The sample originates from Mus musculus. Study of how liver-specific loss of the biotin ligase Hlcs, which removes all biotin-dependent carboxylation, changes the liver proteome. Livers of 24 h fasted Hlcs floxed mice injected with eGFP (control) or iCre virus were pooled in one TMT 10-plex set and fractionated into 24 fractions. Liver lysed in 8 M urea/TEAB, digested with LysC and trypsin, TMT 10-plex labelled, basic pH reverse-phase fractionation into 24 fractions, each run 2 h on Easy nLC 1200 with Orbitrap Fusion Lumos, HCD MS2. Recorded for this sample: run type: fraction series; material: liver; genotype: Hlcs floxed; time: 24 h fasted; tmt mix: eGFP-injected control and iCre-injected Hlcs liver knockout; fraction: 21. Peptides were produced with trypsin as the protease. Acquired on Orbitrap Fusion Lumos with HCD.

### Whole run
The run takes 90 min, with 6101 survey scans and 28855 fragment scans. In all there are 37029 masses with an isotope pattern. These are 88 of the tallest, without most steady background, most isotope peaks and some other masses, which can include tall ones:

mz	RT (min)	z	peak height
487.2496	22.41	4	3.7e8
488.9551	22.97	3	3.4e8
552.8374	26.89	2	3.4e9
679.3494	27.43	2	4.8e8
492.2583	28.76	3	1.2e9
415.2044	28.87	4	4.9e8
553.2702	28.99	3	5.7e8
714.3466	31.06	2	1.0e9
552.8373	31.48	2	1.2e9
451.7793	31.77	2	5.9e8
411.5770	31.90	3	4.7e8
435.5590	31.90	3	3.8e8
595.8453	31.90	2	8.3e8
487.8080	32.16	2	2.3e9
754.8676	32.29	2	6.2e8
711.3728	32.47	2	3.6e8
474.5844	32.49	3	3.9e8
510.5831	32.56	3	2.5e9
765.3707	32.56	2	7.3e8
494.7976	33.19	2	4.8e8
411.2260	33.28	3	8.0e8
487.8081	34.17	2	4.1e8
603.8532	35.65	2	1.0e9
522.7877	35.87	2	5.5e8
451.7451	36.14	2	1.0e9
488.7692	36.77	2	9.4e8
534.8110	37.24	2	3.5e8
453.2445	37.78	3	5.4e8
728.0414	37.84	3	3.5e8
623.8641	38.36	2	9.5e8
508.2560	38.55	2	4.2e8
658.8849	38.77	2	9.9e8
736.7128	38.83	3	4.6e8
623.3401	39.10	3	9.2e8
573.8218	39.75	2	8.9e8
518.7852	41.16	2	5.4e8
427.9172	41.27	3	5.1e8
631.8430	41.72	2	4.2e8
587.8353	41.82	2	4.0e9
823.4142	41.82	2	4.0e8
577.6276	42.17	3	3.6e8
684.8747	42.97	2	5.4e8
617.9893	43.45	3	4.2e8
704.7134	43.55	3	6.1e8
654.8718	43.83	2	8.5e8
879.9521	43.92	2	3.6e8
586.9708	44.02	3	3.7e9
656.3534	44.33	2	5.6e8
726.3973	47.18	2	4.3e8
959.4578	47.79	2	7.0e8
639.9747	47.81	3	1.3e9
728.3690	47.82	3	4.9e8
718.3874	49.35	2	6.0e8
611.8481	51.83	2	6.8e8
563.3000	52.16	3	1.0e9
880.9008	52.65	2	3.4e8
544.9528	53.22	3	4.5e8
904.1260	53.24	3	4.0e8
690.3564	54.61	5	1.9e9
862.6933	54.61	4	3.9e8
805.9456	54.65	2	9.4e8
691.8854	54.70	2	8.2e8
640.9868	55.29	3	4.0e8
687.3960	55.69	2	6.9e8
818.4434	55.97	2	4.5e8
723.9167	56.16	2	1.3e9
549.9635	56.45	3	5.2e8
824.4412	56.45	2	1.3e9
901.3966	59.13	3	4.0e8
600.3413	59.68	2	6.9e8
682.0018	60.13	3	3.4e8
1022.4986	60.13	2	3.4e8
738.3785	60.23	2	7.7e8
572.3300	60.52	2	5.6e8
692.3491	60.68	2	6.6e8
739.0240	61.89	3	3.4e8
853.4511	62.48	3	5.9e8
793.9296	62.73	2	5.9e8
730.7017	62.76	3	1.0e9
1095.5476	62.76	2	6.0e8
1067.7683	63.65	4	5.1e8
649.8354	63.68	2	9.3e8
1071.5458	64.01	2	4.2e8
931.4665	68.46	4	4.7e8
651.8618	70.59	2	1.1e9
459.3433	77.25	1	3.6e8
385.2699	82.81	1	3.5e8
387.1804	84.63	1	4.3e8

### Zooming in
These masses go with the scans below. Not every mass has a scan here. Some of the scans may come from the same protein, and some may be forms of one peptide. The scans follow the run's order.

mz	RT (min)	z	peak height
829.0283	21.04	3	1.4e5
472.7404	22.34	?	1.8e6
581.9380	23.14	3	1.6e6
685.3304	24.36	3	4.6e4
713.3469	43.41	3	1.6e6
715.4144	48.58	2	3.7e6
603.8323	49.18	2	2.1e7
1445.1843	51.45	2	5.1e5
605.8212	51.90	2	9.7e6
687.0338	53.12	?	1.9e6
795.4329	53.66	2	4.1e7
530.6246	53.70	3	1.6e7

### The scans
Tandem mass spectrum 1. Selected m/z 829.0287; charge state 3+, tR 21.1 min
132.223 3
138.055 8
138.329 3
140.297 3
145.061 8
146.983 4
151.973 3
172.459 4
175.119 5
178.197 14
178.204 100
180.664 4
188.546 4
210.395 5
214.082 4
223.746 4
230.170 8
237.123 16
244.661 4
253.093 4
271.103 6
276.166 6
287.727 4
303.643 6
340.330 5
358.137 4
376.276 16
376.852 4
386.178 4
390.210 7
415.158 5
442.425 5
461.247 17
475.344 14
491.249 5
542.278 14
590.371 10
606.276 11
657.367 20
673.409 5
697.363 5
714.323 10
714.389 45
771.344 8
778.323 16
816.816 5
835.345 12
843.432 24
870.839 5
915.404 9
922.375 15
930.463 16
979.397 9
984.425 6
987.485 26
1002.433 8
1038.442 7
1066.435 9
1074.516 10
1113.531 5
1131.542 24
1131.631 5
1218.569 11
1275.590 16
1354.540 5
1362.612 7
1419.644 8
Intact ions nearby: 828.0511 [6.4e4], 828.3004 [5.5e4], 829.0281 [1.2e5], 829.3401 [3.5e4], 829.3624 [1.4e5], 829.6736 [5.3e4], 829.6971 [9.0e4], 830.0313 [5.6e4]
Proposed peptide: (+229.16)-GGM(+15.99)DGDGSGSGSGSGSGSEGPVANTR
Est. probability: 0.99
Alternatives: none in contention
Fragment ions: 175.119 y1; 276.166 y2; 390.210 y3; 461.247 y4; 657.367 y6; 714.389 y7; 843.432 y8; 930.463 y9; 987.485 y10; 1074.516 y11; 1131.542 y12; 1218.569 y13; 1275.590 y14; 1362.612 y15; 1419.644 y16; 491.249 b3; 606.276 b4; 778.323 b6; 835.345 b7; 922.375 b8; 979.397 b9; 1066.435 b10; 1354.540 b14; 697.363 y7-NH3; 1113.531 y12-H2O; 542.278 b4-CH4SO; 714.323 b6-CH4SO; 771.344 b7-CH4SO; 915.404 b9-CH4SO; 1002.433 b10-CH4SO; 1038.442 a10; 145.061 int. GS; 230.170 tag ion

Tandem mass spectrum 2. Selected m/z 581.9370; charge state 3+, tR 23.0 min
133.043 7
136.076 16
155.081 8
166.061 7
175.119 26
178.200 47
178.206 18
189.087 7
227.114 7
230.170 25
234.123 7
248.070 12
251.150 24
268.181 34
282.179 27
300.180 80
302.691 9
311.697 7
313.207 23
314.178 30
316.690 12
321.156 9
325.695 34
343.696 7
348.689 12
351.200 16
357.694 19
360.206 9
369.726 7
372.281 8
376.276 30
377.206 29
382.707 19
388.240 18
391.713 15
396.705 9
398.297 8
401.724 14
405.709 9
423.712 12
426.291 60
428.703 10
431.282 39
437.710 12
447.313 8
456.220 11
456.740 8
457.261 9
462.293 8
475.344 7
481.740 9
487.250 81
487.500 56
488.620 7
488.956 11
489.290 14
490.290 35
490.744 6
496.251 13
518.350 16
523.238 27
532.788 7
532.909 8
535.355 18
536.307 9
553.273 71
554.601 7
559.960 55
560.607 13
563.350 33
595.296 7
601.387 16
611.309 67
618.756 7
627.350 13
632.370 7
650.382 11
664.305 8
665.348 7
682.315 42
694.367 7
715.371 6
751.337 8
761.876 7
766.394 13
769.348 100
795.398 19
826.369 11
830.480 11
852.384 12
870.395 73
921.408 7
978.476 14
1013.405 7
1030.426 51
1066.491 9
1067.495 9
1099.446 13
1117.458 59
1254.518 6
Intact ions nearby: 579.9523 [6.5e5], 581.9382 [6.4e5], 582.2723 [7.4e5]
Proposed peptide: (+229.16)-M(+15.99)LHSC(+57.02)TSEGSAYR
Est. probability: 0.99
Alternatives: none in contention
Fragment ions: 175.119 y1; 496.251 y4; 553.273 y5; 682.315 y6; 769.348 y7; 870.395 y8; 1030.426 y9; 1117.458 y10; 1254.518 y11; 377.206 b1; 490.290 b2; 627.350 b3; 314.178 b3++; 357.694 b4++; 437.710 b5++; 321.156 y2-NH3; 664.305 y6-H2O; 751.337 y7-H2O; 852.384 y8-H2O; 1013.405 y9-NH3; 1099.446 y10-H2O; 618.756 y11-H2O++; 426.291 b2-CH4SO; 563.350 b3-CH4SO; 650.382 b4-CH4SO; 348.689 b4-H2O++; 428.703 b5-H2O++; 462.293 a2; 560.607 p-CH4SO+++; 133.043 C(cam) immonium; 136.076 Y immonium; 230.170 tag ion

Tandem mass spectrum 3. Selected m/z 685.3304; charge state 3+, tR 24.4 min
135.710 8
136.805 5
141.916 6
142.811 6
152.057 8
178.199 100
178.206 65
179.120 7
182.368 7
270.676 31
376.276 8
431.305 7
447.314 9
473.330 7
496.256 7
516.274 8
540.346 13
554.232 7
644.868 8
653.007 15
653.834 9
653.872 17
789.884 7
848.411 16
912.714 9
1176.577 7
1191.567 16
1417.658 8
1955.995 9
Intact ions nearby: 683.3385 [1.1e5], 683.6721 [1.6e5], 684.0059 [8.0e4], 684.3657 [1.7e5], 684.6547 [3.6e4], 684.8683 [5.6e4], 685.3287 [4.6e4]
Proposed peptide: no confident match

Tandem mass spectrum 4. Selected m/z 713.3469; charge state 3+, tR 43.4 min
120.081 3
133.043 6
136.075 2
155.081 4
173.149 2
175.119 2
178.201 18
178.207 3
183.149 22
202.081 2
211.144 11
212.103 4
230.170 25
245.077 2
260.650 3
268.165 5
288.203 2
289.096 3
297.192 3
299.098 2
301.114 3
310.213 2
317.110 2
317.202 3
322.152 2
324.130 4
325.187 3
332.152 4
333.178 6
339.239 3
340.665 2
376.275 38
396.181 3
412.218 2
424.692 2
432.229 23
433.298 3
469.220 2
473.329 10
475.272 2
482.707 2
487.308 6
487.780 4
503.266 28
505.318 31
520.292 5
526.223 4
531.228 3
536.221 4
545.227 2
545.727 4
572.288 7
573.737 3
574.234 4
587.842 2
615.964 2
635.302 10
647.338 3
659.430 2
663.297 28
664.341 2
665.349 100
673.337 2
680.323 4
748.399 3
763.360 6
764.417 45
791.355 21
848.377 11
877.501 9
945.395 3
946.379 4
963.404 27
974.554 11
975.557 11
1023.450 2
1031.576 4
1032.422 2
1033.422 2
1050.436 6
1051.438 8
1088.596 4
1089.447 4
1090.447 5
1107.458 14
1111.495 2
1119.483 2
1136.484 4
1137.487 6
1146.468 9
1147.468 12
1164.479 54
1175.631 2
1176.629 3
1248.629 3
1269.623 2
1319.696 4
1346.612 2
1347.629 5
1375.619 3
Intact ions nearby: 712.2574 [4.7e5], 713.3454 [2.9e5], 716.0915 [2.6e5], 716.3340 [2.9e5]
Proposed peptide: (+229.16)-SDAC(+57.02)QGDSGGPLVC(+57.02)EK(+229.16)
Est. probability: 0.99
Alternatives: none in contention
Fragment ions: 376.275 y1; 505.318 y2; 665.349 y3; 333.178 y3++; 764.417 y4; 877.501 y5; 974.554 y6; 487.780 y6++; 1031.576 y7; 1088.596 y8; 1175.631 y9; 317.202 b1; 432.229 b2; 503.266 b3; 663.297 b4; 791.355 b5; 848.377 b6; 963.404 b7; 1050.436 b8; 1107.458 b9; 1164.479 b10; 487.308 y2-H2O; 647.338 y3-H2O; 945.395 b7-H2O; 946.379 b7-NH3; 1032.422 b8-H2O; 1089.447 b9-H2O; 1146.468 b10-H2O; 475.272 a3; 635.302 a4; 763.360 a5; 1136.484 a10; 155.081 int. GP; 183.149 int. PL-CO; 202.081 int. SGG; 211.144 int. PL; 212.103 int. GGP; 268.165 int. GPL; 289.096 int. C(+57.02)Q; 301.114 int. QGD; 310.213 int. PLV; 317.110 int. GDSG; 325.187 int. GGPL; 133.043 C(cam) immonium; 230.170 tag ion; 975.557 y6 isotope; 1033.422 b8-H2O isotope; 1051.438 b8 isotope; 1090.447 b9-H2O isotope; 1147.468 b10-H2O isotope; 1176.629 y9 isotope

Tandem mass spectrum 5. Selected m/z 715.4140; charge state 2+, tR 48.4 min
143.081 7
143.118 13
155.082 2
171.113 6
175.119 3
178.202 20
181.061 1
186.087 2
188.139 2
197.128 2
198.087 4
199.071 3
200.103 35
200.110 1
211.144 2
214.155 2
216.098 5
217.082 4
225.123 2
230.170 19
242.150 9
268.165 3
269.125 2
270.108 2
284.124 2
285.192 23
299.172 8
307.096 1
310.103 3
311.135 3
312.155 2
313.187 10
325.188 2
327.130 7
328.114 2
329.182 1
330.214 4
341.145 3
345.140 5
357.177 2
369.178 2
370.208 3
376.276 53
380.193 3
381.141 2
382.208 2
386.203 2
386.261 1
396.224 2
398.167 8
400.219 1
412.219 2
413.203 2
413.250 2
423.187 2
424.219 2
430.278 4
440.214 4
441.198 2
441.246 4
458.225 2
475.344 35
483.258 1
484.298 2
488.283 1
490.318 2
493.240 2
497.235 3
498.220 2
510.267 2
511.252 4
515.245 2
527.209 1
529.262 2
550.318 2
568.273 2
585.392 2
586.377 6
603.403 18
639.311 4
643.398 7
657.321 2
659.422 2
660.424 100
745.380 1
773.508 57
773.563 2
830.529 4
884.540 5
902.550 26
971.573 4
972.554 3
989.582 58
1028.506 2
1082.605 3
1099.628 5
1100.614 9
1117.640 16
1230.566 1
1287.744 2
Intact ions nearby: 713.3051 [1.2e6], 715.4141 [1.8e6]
Proposed peptide: AAGLQSEIGQVK(+229.16)
Est. probability: 0.99
Alternatives: none in contention
Fragment ions: 376.276 y1; 475.344 y2; 603.403 y3; 660.424 y4; 773.508 y5; 902.550 y6; 989.582 y7; 1117.640 y8; 1287.744 y10; 143.081 b2; 200.103 b3; 313.187 b4; 441.246 b5; 657.321 b7; 585.392 y3-H2O; 586.377 y3-NH3; 643.398 y4-NH3; 884.540 y6-H2O; 971.573 y7-H2O; 972.554 y7-NH3; 1099.628 y8-H2O; 1100.614 y8-NH3; 550.318 y8-H2O++; 424.219 b5-NH3; 510.267 b6-H2O; 511.252 b6-NH3; 639.311 b7-H2O; 285.192 a4; 413.250 a5; 143.118 int. GL-CO; 171.113 int. GL; 186.087 int. GQ; 198.087 int. QS-H2O; 199.071 int. SE-H2O; 214.155 int. LQ-CO; 216.098 int. QS; 217.082 int. SE; 242.150 int. LQ; 299.172 int. GLQ; 327.130 int. QSE-H2O; 329.182 int. LQS; 345.140 int. QSE; 370.208 int. AGLQ; 386.203 int. GLQS; 458.225 int. LQSE; 230.170 tag ion

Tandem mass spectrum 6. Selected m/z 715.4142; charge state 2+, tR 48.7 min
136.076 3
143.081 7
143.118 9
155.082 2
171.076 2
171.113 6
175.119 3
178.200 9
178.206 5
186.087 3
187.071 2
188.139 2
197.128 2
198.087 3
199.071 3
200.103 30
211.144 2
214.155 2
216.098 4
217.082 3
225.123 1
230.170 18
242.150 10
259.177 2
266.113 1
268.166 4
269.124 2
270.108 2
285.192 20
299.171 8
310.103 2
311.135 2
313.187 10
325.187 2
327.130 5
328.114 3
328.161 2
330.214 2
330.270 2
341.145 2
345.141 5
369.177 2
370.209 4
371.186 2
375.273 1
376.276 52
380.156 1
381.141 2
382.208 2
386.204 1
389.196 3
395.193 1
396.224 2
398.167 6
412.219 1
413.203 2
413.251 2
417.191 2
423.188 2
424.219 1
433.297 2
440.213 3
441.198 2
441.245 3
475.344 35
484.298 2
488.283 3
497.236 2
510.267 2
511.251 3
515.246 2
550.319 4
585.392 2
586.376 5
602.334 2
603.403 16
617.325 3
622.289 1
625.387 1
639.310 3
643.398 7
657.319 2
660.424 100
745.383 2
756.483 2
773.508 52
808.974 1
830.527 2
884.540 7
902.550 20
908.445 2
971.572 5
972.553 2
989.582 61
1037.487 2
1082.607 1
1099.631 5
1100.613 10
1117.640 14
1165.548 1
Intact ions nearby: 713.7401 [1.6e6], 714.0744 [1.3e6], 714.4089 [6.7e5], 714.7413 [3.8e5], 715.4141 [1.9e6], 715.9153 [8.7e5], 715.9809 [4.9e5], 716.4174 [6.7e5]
Same precursor as scan 5 and at about the same time. Recurring here: scan 5's y1, y2, y3, y4, y5, y6, y7 and y8.
Proposed peptide: AAGLQSEIGQVK(+229.16)
Est. probability: 0.99
Alternatives: none in contention
Fragment ions: 376.276 y1; 475.344 y2; 603.403 y3; 660.424 y4; 773.508 y5; 902.550 y6; 989.582 y7; 1117.640 y8; 143.081 b2; 200.103 b3; 313.187 b4; 441.245 b5; 657.319 b7; 585.392 y3-H2O; 586.376 y3-NH3; 643.398 y4-NH3; 756.483 y5-NH3; 884.540 y6-H2O; 971.572 y7-H2O; 972.553 y7-NH3; 1099.631 y8-H2O; 1100.613 y8-NH3; 550.319 y8-H2O++; 424.219 b5-NH3; 510.267 b6-H2O; 511.251 b6-NH3; 639.310 b7-H2O; 285.192 a4; 413.251 a5; 143.118 int. GL-CO; 171.113 int. GL; 186.087 int. GQ; 198.087 int. QS-H2O; 199.071 int. SE-H2O; 214.155 int. LQ-CO; 216.098 int. QS; 217.082 int. SE; 242.150 int. LQ; 299.171 int. GLQ; 327.130 int. QSE-H2O; 345.141 int. QSE; 370.209 int. AGLQ; 386.204 int. GLQS; 230.170 tag ion

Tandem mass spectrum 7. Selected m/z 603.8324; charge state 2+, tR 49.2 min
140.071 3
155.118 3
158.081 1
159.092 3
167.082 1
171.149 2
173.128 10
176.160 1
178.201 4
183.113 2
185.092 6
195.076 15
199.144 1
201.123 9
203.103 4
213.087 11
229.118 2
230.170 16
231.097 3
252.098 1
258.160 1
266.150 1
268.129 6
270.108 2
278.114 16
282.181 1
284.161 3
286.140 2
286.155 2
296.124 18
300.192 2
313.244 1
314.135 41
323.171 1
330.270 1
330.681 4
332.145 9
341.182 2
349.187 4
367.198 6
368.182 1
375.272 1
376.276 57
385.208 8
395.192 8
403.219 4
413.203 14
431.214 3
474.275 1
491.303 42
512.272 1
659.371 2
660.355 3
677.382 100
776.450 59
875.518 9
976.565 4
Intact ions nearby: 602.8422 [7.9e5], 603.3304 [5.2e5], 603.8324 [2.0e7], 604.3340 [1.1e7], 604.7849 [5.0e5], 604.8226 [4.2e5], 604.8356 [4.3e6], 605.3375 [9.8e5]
Proposed peptide: ETTVVWDK(+229.16)
Est. probability: 0.99
Alternatives: none in contention
Fragment ions: 376.276 y1; 491.303 y2; 677.382 y3; 776.450 y4; 875.518 y5; 976.565 y6; 231.097 b2; 332.145 b3; 431.214 b4; 474.275 y2-NH3; 659.371 y3-H2O; 660.355 y3-NH3; 213.087 b2-H2O; 314.135 b3-H2O; 413.203 b4-H2O; 512.272 b5-H2O; 203.103 a2; 403.219 a4; 171.149 int. VV-CO; 173.128 int. TV-CO; 183.113 int. TV-H2O; 199.144 int. VV; 201.123 int. TV; 258.160 int. VW-CO; 282.181 int. TVV-H2O; 286.155 int. VW; 300.192 int. TVV; 159.092 W immonium; 230.170 tag ion

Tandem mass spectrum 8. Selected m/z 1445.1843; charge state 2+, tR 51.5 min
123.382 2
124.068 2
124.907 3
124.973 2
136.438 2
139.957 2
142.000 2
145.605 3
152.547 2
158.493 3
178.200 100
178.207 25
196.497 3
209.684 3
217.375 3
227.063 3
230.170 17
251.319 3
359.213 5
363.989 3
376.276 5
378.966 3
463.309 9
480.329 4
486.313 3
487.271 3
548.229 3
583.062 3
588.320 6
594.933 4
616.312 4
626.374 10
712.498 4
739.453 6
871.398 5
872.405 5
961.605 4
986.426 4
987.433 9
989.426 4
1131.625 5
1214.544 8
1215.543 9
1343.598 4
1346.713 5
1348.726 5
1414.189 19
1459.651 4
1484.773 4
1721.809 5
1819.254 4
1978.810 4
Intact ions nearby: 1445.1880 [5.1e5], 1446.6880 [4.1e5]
Proposed peptide: (+229.16)-EQEM(+15.99)GDDLDQHTNTYQIYSK(+229.16)
Est. probability: 0.90
Alternatives: none in contention
Fragment ions: 376.276 y1; 463.309 y2; 626.374 y3; 739.453 y4; 1131.625 y7; 1346.713 y9; 359.213 b1; 487.271 b2; 616.312 b3; 871.398 b6-CH4SO; 986.426 b7-CH4SO; 1214.544 b9-CH4SO; 588.320 a3; 230.170 tag ion; 872.405 b6-CH4SO isotope; 1215.543 b9-CH4SO isotope

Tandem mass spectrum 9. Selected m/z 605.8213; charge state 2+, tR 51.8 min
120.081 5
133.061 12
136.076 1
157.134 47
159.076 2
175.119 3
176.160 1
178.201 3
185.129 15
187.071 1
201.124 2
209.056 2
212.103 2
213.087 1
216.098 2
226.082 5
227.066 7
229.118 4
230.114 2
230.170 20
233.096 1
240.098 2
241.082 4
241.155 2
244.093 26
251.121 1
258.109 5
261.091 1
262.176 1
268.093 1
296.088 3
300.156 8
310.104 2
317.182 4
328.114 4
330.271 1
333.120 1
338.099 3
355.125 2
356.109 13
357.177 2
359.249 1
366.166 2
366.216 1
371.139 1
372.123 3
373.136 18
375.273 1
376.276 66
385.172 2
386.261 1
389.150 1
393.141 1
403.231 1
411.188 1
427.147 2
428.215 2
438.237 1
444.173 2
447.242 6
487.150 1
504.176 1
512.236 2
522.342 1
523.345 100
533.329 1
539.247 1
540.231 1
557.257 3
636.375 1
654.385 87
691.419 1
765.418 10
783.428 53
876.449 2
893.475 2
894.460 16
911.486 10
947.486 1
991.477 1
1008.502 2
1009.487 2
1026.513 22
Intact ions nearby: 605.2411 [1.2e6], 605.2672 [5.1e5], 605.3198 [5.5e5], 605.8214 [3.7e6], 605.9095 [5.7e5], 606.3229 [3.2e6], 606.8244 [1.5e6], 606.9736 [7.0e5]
Proposed peptide: AIDQEMFK(+229.16)
Est. probability: 0.99
Alternatives: none in contention
Fragment ions: 376.276 y1; 523.345 y2; 654.385 y3; 783.428 y4; 911.486 y5; 1026.513 y6; 185.129 b2; 300.156 b3; 428.215 b4; 557.257 b5; 359.249 y1-NH3; 636.375 y3-H2O; 765.418 y4-H2O; 893.475 y5-H2O; 894.460 y5-NH3; 447.242 y5-H2O++; 1008.502 y6-H2O; 1009.487 y6-NH3; 411.188 b4-NH3; 539.247 b5-H2O; 540.231 b5-NH3; 157.134 a2; 201.124 int. ID-CO; 216.098 int. DQ-CO; 229.118 int. ID; 230.114 int. QE-CO; 233.096 int. EM-CO; 240.098 int. QE-H2O; 244.093 int. DQ; 258.109 int. QE; 261.091 int. EM; 355.125 int. DQE-H2O; 357.177 int. IDQ; 371.139 int. QEM-H2O; 373.136 int. DQE; 389.150 int. QEM; 504.176 int. DQEM; 120.081 F immonium; 230.170 tag ion

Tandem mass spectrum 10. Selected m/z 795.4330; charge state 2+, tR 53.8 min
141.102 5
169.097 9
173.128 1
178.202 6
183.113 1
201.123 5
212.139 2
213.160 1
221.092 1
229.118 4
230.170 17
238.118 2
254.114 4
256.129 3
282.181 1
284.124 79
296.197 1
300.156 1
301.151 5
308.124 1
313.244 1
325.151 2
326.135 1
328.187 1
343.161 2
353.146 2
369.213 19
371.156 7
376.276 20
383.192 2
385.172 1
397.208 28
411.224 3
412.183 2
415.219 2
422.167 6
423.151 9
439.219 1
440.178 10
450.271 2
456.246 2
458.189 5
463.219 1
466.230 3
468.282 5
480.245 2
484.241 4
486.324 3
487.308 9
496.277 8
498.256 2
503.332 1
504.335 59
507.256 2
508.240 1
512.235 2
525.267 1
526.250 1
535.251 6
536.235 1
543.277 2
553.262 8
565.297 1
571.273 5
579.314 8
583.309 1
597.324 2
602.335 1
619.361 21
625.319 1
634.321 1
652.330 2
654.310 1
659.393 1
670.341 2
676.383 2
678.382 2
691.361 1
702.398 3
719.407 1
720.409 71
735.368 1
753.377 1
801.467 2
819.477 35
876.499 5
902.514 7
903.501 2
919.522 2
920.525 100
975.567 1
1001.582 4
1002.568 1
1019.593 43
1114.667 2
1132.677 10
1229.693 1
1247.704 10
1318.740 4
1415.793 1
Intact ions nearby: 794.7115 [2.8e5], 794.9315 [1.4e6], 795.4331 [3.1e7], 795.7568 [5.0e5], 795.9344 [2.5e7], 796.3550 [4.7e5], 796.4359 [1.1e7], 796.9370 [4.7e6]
Proposed peptide: SSPADLVTVTDQK(+229.16)
Est. probability: 0.99
Alternatives: none in contention
Fragment ions: 376.276 y1; 504.335 y2; 619.361 y3; 720.409 y4; 819.477 y5; 920.525 y6; 1019.593 y7; 1132.677 y8; 1247.704 y9; 1318.740 y10; 1415.793 y11; 343.161 b4; 458.189 b5; 571.273 b6; 670.341 b7; 486.324 y2-H2O; 487.308 y2-NH3; 602.335 y3-NH3; 702.398 y4-H2O; 801.467 y5-H2O; 902.514 y6-H2O; 903.501 y6-NH3; 1001.582 y7-H2O; 1002.568 y7-NH3; 1114.667 y8-H2O; 1229.693 y9-H2O; 254.114 b3-H2O; 325.151 b4-H2O; 440.178 b5-H2O; 553.262 b6-H2O; 652.330 b7-H2O; 753.377 b8-H2O; 543.277 a6; 141.102 int. PA-CO; 169.097 int. PA; 173.128 int. VT-CO; 183.113 int. VT-H2O; 201.123 int. VT; 213.160 int. LV; 229.118 int. DL; 238.118 int. SPA-H2O; 256.129 int. SPA; 284.124 int. PAD; 300.156 int. ADL; 328.187 int. DLV; 371.156 int. SPAD; 397.208 int. PADL; 496.277 int. PADLV; 597.324 int. PADLVT; 230.170 tag ion

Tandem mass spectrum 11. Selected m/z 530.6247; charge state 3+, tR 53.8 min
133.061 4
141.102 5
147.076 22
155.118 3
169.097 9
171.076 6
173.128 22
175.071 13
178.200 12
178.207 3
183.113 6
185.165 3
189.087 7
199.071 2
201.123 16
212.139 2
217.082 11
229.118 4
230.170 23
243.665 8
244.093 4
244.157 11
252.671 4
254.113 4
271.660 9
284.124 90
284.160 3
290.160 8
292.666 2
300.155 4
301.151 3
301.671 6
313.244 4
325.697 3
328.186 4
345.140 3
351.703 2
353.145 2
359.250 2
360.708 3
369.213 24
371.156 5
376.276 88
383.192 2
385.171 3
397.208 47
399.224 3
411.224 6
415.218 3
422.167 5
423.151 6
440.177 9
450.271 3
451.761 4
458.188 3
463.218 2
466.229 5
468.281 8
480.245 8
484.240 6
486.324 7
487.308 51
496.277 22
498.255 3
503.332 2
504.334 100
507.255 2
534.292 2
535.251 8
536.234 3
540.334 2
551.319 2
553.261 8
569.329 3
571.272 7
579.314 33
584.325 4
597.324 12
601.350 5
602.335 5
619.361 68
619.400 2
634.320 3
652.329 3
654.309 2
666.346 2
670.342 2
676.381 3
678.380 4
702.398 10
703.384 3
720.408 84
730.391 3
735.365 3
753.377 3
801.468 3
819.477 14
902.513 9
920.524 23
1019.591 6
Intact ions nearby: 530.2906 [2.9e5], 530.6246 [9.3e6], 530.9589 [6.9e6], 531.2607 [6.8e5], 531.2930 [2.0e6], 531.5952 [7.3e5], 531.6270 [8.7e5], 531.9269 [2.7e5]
Same neutral mass as scan 10, in a different charge state and at about the same time. The peaks in common include that scan's b7, y1, y2, y3, y4, y5, y6 and y7.
Proposed peptide: SSPADLVTVTDQK(+229.16)
Est. probability: 0.99
Alternatives: none in contention
Fragment ions: 376.276 y1; 504.334 y2; 252.671 y2++; 619.361 y3; 720.408 y4; 360.708 y4++; 819.477 y5; 920.524 y6; 1019.591 y7; 175.071 b2; 458.188 b5; 571.272 b6; 670.342 b7; 359.250 y1-NH3; 486.324 y2-H2O; 487.308 y2-NH3; 244.157 y2-NH3++; 601.350 y3-H2O; 602.335 y3-NH3; 301.671 y3-NH3++; 702.398 y4-H2O; 703.384 y4-NH3; 351.703 y4-H2O++; 801.468 y5-H2O; 902.513 y6-H2O; 451.761 y6-H2O++; 254.113 b3-H2O; 440.177 b5-H2O; 553.261 b6-H2O; 652.329 b7-H2O; 753.377 b8-H2O; 147.076 a2; 141.102 int. PA-CO; 169.097 int. PA; 173.128 int. VT-CO; 183.113 int. VT-H2O; 189.087 int. TD-CO; 199.071 int. TD-H2O; 201.123 int. VT; 217.082 int. TD; 229.118 int. DL; 244.093 int. DQ; 284.124 int. PAD; 300.155 int. ADL; 328.186 int. DLV; 345.140 int. TDQ; 371.156 int. SPAD; 397.208 int. PADL; 399.224 int. ADLV; 496.277 int. PADLV; 597.324 int. PADLVT; 230.170 tag ion

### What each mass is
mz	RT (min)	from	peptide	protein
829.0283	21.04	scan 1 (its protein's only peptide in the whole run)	(+229.16)-GGM(+15.99)DGDGSGSGSGSGSGSEGPVANTR	Phf3 (rests on one peptide)
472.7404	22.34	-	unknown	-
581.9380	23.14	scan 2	(+229.16)-M(+15.99)LHSC(+57.02)TSEGSAYR	Hgfac
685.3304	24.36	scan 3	unknown	-
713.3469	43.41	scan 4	(+229.16)-SDAC(+57.02)QGDSGGPLVC(+57.02)EK(+229.16)	Hgfac
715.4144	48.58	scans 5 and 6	AAGLQSEIGQVK(+229.16)	Erc1
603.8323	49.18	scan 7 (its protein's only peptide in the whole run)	ETTVVWDK(+229.16)	Gk (or a close relative) (rests on one peptide)
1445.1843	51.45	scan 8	(+229.16)-EQEM(+15.99)GDDLDQHTNTYQIYSK(+229.16)	Gm4952
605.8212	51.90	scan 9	AIDQEMFK(+229.16)	Gm4952
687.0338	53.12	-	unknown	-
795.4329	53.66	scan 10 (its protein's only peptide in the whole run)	SSPADLVTVTDQK(+229.16)	Impa1 (rests on one peptide)
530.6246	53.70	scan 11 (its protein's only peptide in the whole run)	SSPADLVTVTDQK(+229.16)	Impa1 (rests on one peptide)

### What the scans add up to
- Scans 2 and 4: 2 peptides of Hepatocyte growth factor activator serine protease (Hgfac, Q9R098). These scans cover residues 115-127 and 589-604 of its 653 residues.
- Scans 8 and 9: 2 peptides of Glycine N-acyltransferase-like protein (Gm4952, Q5FW57). These scans cover residues 61-80 and 162-169 of its 296 residues.